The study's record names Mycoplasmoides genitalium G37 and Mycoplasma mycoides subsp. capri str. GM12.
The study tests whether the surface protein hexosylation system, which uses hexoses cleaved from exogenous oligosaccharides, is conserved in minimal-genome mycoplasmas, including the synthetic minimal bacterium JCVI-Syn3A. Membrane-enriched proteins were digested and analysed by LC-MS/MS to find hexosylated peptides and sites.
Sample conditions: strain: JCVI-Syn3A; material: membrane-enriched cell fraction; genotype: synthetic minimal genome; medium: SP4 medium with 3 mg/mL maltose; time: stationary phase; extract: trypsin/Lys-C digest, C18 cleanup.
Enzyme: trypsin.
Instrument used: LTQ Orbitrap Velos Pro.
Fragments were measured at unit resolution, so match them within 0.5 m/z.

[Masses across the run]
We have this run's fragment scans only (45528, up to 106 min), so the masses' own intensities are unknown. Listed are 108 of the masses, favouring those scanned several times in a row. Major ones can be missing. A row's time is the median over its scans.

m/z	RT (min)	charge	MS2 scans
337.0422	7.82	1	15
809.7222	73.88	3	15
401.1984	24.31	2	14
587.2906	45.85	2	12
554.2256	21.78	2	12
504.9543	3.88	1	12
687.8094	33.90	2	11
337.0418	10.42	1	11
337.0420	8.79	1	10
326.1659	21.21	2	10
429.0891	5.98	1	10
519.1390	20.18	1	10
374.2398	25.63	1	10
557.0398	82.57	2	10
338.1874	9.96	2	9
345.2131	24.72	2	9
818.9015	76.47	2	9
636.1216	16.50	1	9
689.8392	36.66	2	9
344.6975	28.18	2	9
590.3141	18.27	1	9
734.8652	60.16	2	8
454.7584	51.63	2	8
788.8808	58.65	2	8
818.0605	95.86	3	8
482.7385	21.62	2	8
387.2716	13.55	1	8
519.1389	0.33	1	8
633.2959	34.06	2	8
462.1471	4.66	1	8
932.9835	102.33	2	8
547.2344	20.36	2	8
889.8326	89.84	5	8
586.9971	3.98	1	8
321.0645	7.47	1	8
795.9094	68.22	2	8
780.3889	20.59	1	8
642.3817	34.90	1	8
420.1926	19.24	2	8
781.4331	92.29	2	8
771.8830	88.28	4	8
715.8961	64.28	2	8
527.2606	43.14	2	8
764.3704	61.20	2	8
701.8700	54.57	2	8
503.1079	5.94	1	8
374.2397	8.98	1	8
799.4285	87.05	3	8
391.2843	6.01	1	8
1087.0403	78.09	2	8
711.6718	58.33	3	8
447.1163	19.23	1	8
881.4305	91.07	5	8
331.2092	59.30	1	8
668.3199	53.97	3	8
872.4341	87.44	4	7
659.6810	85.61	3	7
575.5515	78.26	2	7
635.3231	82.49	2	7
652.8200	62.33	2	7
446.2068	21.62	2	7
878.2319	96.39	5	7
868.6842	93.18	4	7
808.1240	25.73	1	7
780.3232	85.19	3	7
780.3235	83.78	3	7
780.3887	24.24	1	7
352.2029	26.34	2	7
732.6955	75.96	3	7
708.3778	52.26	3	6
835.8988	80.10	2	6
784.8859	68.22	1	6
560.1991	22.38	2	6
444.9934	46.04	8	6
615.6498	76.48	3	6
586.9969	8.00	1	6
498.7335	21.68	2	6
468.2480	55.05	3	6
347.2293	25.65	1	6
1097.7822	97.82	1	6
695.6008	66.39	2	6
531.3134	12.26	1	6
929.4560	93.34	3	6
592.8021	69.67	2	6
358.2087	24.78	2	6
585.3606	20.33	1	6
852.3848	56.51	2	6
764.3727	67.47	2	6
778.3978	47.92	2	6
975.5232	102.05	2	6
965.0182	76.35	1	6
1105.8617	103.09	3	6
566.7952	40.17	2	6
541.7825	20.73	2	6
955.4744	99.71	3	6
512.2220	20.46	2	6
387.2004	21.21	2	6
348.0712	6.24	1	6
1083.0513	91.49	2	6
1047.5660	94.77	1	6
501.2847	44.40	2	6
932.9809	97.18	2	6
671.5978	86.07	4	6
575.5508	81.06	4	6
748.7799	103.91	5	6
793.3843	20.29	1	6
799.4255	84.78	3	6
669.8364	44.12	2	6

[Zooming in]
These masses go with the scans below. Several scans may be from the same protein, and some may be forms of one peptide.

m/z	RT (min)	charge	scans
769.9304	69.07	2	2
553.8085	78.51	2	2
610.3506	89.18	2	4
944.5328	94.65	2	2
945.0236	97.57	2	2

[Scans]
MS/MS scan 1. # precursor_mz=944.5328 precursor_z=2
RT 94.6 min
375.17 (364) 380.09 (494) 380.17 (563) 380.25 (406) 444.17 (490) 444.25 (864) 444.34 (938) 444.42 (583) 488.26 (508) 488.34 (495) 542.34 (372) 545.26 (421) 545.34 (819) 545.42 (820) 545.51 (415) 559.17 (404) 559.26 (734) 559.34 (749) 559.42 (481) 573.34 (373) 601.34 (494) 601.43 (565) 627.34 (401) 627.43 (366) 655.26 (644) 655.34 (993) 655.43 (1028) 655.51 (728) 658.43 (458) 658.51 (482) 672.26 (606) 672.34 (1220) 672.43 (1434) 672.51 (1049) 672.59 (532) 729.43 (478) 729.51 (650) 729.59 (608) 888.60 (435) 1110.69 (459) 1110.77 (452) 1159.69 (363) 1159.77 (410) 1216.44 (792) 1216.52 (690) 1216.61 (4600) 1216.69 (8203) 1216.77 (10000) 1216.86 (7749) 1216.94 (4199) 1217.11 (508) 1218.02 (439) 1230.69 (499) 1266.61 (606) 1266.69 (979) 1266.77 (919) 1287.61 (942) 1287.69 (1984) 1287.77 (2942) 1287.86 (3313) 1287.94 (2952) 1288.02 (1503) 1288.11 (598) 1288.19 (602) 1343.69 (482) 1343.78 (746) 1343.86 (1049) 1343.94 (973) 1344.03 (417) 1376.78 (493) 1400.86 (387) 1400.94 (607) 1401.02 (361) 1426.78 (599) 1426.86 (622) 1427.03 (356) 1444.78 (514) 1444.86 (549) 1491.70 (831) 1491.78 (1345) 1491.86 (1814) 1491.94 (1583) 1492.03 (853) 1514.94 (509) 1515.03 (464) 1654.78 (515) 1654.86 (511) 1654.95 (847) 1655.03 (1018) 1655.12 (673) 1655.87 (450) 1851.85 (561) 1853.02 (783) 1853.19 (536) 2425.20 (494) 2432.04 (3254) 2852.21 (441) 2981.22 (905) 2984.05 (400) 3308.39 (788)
Labelled peaks: 444.34 is y4, 488.26 is b4, 545.42 is y5, 573.34 is a5, 601.43 is b5, 655.43 is b6-NH3, 658.51 is y6, 672.43 is b6, 729.51 is y7, 1159.77 is b10, 1216.77 is y11, 1230.69 is b11, 1287.86 is y12, 1343.86 is b12, 1400.94 is y13, 1426.86 is b13-H2O, 1444.86 is b13, 1514.94 is y14, 1655.03 is b15
Peptide: LPYNLAPYQVAITPLSK
Match probability: 90%

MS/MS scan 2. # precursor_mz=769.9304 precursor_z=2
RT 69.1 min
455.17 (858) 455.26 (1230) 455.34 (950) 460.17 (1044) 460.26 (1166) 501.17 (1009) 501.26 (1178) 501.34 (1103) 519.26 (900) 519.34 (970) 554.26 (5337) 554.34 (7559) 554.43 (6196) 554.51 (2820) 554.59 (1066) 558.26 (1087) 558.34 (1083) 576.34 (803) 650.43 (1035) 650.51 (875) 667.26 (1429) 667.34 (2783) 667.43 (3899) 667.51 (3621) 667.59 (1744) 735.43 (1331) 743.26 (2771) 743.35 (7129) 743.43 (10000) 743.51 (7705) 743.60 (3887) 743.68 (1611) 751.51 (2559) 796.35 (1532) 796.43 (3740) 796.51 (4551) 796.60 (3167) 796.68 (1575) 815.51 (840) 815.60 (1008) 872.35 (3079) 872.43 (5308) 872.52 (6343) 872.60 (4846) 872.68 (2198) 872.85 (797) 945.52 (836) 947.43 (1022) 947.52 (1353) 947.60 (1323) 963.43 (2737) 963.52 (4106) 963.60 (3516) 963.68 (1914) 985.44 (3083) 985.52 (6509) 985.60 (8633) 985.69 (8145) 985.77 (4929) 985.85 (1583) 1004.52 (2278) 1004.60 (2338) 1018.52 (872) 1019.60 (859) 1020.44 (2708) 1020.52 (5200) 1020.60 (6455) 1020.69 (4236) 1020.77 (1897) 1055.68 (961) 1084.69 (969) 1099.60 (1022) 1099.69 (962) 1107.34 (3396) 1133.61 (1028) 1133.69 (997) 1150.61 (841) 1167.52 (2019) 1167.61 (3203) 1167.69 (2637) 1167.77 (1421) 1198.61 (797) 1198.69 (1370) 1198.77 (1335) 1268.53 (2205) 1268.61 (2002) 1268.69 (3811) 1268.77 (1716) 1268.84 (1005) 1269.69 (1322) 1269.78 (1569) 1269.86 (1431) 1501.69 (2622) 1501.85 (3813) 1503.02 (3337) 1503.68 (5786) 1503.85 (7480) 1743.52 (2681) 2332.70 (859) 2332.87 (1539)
Labelled peaks: 455.26 is b4, 460.26 is y4, 554.34 is b5, 650.43 is b6-NH3, 667.43 is b6, 743.43 is y7, 796.51 is b7, 872.52 is y8, 963.43 is b9-NH3, 985.60 is y9, 1084.69 is y10, 1198.69 is y11
Peptide: [Carbamidomethyl]-VLANVIEPSVGVER
Match probability: 40%

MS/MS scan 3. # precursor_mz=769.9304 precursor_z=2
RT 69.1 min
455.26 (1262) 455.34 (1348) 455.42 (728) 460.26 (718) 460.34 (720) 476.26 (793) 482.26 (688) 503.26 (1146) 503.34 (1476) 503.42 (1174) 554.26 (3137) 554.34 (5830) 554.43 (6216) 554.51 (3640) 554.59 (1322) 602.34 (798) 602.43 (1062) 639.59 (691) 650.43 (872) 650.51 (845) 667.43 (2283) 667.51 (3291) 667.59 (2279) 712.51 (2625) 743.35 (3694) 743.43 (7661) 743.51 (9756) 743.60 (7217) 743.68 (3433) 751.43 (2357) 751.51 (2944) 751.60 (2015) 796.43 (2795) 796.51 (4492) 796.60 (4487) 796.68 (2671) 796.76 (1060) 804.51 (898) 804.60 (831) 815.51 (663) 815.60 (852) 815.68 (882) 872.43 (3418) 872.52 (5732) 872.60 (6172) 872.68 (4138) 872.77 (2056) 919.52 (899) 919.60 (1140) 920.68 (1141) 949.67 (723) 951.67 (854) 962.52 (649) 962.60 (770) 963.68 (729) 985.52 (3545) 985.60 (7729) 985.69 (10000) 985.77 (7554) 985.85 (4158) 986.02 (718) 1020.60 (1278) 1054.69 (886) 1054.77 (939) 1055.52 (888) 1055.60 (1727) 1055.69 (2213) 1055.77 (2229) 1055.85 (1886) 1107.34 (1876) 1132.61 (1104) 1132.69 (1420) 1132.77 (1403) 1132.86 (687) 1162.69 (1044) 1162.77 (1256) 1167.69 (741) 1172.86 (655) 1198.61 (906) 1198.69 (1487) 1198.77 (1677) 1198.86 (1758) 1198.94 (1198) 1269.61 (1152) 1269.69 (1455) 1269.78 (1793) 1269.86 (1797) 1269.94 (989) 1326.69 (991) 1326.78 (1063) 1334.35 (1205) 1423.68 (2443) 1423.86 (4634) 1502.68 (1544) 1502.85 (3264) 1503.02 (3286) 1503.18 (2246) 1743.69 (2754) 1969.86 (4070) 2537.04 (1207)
Labelled peaks: 455.34 is b4, 460.34 is y4, 554.43 is b5, 639.59 is a6, 650.43 is b6-NH3, 667.51 is b6, 743.51 is y7, 796.51 is b7, 872.60 is y8, 962.60 is b9-H2O, 985.69 is y9, 1198.86 is y11, 1269.86 is y12
Peptide: [Carbamidomethyl]-VLANVIEPSVGVER
Match probability: 40%

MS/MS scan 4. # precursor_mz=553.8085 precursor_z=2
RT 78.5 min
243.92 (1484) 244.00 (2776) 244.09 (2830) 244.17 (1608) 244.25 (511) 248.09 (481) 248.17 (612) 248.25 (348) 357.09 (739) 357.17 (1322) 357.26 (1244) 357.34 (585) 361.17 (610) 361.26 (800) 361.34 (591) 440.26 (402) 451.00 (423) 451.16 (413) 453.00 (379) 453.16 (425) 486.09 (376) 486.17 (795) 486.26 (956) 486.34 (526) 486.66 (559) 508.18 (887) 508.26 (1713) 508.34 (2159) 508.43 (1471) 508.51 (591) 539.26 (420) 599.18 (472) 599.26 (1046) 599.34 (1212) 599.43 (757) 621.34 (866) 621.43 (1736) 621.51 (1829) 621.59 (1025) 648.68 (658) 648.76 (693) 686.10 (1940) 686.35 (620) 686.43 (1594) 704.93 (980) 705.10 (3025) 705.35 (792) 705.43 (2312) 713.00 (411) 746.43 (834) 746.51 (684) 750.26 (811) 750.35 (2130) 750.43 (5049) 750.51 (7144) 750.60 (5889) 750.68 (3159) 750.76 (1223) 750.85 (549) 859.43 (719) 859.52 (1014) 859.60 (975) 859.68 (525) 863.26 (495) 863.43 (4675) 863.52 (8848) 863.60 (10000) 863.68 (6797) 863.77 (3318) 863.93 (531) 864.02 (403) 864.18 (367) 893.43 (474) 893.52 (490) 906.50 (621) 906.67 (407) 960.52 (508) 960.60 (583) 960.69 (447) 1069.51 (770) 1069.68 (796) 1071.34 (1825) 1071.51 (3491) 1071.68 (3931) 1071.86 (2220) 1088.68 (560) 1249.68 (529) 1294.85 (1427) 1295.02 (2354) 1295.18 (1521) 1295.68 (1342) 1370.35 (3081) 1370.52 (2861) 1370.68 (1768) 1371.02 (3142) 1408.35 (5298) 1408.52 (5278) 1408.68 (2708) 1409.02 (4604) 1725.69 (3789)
Labelled peaks: 244.09 is b2, 248.17 is y2, 357.17 is b3, 361.26 is y3, 486.26 is b4, 508.34 is y4, 599.34 is b5, 621.51 is y5, 746.43 is b6, 750.51 is y6, 859.52 is b7, 863.60 is y7, 960.60 is b8
Peptide: DQIELFLTK
Match probability: 90%

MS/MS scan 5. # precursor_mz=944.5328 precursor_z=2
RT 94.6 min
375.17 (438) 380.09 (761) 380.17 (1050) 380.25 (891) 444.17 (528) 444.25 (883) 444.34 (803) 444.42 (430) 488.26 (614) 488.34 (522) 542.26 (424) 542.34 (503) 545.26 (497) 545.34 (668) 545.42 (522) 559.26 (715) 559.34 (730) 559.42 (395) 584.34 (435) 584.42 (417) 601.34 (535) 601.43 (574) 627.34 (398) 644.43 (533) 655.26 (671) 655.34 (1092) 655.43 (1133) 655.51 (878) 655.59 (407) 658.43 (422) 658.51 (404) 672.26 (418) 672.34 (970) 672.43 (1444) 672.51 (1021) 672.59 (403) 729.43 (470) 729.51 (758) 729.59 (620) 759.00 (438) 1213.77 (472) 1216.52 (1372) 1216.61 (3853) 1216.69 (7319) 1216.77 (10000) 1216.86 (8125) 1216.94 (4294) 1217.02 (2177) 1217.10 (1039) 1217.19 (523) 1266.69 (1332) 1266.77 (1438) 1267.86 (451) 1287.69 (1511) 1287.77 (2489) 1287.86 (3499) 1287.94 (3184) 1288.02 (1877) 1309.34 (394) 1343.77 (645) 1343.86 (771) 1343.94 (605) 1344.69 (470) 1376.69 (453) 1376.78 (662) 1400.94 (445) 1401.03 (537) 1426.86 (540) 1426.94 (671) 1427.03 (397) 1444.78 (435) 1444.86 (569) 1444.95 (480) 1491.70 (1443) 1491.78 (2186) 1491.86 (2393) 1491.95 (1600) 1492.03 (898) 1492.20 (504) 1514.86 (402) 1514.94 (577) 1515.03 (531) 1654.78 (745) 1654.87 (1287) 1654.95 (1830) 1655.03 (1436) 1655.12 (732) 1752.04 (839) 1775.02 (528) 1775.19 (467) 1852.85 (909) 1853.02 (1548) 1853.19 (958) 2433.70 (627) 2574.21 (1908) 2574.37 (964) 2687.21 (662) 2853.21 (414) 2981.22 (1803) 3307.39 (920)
Same precursor as scan 1 and at about the same time. The peaks in common include scan 1's y4, y5, y6, y7, y11, y12, y13 and y14.
Labelled peaks: 444.25 is y4, 488.26 is b4, 545.34 is y5, 584.34 is b5-NH3, 601.43 is b5, 655.43 is b6-NH3, 658.43 is y6, 672.43 is b6, 729.51 is y7, 1213.77 is b11-NH3, 1216.77 is y11, 1287.86 is y12, 1343.86 is b12, 1401.03 is y13, 1426.94 is b13-H2O, 1444.86 is b13, 1514.94 is y14, 1654.95 is b15, 1775.02 is y16
Peptide: LPYNLAPYQVAITPLSK
Match probability: 90%

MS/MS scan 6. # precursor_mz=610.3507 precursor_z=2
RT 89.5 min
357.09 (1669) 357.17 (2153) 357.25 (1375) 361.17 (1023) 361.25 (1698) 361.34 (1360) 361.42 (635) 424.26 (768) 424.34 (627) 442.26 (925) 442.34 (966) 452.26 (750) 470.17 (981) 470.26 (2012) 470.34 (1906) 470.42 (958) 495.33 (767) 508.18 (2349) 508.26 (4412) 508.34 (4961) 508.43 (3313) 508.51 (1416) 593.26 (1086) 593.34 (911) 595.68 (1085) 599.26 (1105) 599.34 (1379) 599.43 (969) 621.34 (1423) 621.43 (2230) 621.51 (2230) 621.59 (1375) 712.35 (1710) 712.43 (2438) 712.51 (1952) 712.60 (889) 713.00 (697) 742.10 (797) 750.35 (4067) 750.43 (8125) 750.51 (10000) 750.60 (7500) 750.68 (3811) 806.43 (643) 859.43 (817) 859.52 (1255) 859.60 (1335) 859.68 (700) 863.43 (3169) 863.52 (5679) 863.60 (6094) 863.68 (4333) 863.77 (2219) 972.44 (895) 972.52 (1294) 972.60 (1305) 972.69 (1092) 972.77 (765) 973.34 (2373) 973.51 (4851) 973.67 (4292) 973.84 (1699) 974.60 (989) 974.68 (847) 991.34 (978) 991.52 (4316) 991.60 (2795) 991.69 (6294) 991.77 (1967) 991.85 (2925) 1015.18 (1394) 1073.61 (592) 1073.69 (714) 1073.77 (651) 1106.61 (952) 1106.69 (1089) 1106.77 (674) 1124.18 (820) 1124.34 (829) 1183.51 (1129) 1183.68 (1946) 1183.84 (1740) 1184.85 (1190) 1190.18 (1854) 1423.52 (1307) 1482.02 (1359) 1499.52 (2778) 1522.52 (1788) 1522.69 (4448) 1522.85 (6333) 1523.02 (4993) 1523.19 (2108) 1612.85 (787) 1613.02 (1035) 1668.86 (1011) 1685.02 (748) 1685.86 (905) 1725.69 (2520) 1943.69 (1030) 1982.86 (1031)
Relative to scan 4, this peptide measures about 113.08 Da heavier. Shared peaks include that scan's y3, y4, y5, y6 and y7. Moved by the same mass: scan 4's b2 to 357.17 (b3 here), b3 to 470.26 (b4 here), b4 to 599.34 (b5 here), b5 to 712.43 (b6 here), b6 to 859.60 (b7 here).
Labelled peaks: 357.17 is b3, 361.25 is y3, 442.34 is a4, 452.26 is b4-H2O, 470.26 is b4, 508.34 is y4, 599.34 is b5, 621.43 is y5, 712.43 is b6, 750.51 is y6, 859.60 is b7, 863.60 is y7, 972.60 is b8, 991.69 is y8, 1073.69 is b9, 1106.69 is y9
Peptide: LDQIELFLTK
Match probability: 99%

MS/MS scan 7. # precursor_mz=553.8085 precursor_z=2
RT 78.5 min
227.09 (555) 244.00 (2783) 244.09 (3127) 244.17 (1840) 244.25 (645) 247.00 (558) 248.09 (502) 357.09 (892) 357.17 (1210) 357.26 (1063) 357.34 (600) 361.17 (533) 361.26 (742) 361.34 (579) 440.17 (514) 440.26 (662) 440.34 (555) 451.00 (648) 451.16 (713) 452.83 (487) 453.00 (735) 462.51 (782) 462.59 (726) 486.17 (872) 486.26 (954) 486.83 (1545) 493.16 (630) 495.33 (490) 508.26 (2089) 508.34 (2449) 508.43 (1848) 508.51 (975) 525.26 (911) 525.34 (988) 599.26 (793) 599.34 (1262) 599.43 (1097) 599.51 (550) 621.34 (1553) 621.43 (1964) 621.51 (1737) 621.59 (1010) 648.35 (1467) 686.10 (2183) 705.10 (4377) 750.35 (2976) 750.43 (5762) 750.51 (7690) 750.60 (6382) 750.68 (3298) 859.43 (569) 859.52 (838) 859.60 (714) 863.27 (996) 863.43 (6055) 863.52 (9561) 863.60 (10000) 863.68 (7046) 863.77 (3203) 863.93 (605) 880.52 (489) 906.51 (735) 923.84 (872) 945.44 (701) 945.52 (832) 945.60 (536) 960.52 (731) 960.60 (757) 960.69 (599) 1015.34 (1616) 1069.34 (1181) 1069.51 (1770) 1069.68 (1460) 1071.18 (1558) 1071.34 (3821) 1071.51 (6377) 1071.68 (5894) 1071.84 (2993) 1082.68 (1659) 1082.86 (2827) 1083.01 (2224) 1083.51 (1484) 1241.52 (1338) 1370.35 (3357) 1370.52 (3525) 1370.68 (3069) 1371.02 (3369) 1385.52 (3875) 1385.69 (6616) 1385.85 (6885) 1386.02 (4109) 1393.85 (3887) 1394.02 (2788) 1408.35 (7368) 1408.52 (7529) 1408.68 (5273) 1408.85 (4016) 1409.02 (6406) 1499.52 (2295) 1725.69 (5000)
Same precursor as scan 4 and at about the same time. Shared peaks include that scan's b5, b7, b8, y3, y4, y5, y6 and y7.
Labelled peaks: 227.09 is b2-NH3, 244.09 is b2, 357.17 is b3, 361.26 is y3, 486.26 is b4, 508.34 is y4, 599.34 is b5, 621.43 is y5, 750.51 is y6, 859.52 is b7, 863.60 is y7, 960.60 is b8
Peptide: DQIELFLTK
Match probability: 90%

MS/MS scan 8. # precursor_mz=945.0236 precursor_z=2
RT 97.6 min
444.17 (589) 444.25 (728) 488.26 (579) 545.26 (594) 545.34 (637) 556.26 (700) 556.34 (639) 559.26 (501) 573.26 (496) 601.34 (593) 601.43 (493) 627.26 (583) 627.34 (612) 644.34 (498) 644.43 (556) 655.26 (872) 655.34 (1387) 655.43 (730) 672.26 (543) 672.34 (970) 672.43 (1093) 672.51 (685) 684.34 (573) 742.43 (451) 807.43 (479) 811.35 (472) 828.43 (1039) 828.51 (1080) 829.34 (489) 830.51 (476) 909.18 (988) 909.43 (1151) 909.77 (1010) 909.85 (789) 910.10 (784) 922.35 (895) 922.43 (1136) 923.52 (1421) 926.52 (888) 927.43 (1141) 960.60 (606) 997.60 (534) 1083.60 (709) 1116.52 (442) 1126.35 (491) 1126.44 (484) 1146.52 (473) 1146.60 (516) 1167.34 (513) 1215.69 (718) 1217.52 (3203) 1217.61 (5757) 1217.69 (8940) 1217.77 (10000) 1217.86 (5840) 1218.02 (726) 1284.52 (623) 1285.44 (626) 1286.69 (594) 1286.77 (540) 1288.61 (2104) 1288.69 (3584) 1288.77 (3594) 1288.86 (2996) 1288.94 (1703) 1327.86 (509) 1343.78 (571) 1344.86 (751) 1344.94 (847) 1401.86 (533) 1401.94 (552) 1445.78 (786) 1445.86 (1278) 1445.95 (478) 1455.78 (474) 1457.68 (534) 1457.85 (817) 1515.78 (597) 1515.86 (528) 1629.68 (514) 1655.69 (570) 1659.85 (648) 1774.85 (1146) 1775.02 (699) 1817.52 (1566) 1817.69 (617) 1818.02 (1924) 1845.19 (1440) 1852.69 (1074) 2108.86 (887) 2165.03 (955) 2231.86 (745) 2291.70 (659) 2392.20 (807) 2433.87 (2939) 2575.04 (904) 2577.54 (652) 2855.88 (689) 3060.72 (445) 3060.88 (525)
Against scan 1, this peptide measures about 0.98 Da heavier. Recurring here: that scan's b4, b5, b6, y4 and y5.
Labelled peaks: 444.25 is y4, 488.26 is b4, 545.34 is y5, 573.26 is a5, 601.34 is b5, 644.43 is a6, 655.34 is b6-NH3, 672.43 is b6, 828.51 is y8, 829.34 is y8 isotope, 1217.77 is y11, 1288.77 is y12, 1327.86 is b12-NH3, 1344.94 is b12, 1401.94 is y13, 1445.86 is b13, 1515.78 is y14
Peptide: LPYNLAPYQ[Deamidated]VAITPLSK
Match probability: 95%

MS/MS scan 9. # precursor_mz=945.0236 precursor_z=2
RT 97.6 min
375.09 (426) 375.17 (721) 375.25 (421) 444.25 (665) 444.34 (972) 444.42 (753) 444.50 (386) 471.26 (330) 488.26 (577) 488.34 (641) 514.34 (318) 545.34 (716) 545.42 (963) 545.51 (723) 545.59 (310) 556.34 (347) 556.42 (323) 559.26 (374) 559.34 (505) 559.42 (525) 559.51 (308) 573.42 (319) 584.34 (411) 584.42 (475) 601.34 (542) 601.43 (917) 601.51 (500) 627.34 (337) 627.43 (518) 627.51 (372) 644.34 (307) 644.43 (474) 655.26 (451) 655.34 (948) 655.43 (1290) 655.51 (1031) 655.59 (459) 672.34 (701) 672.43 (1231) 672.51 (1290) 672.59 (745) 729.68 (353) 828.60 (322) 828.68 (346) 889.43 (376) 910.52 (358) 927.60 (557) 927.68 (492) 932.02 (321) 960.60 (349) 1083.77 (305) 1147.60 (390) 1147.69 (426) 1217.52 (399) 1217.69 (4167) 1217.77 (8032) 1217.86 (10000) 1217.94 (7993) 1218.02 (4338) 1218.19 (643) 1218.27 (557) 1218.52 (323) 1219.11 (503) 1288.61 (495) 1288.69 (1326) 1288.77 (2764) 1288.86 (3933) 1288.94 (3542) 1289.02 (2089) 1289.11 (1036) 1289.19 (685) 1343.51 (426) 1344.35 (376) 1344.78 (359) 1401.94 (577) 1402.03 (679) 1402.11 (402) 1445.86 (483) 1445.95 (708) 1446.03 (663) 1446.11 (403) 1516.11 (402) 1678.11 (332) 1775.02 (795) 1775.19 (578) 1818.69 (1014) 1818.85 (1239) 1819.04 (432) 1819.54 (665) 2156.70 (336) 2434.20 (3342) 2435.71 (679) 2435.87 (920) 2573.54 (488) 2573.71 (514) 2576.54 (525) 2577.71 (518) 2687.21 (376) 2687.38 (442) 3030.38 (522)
The same precursor as scan 8 and at about the same time. Shared peaks include that scan's b13, y4, y5, y8, y11, y12, y13 and y14.
Labelled peaks: 444.34 is y4, 471.26 is b4-NH3, 488.34 is b4, 545.42 is y5, 573.42 is a5, 584.42 is b5-NH3, 601.43 is b5, 644.43 is a6, 655.43 is b6-NH3, 672.51 is b6, 729.68 is y7, 828.68 is y8, 1217.86 is y11, 1288.86 is y12, 1344.78 is b12, 1402.03 is y13, 1445.95 is b13, 1516.11 is y14
Peptide: LPYNLAPYQ[Deamidated]VAITPLSK
Match probability: 70%

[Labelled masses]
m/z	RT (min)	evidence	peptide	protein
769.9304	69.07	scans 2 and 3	[Carbamidomethyl]-VLANVIEPSVGVER (only a guess)	glyQS, if the peptide is right
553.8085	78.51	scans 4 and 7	DQIELFLTK	glyQS
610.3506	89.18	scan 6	LDQIELFLTK	glyQS
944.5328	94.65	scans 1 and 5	LPYNLAPYQVAITPLSK	glyQS
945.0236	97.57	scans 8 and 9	LPYNLAPYQ[Deamidated]VAITPLSK	glyQS

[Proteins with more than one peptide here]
- Scans 1, 4, 5, 6, 7 and 8: 3 peptides of Glycine--tRNA ligase (glyQS, Q6MTE4, Mycoplasma mycoides). These scans cover residues 237-246 and 358-374 of its 456 residues. Scans 2, 3 and 9 may belong here too.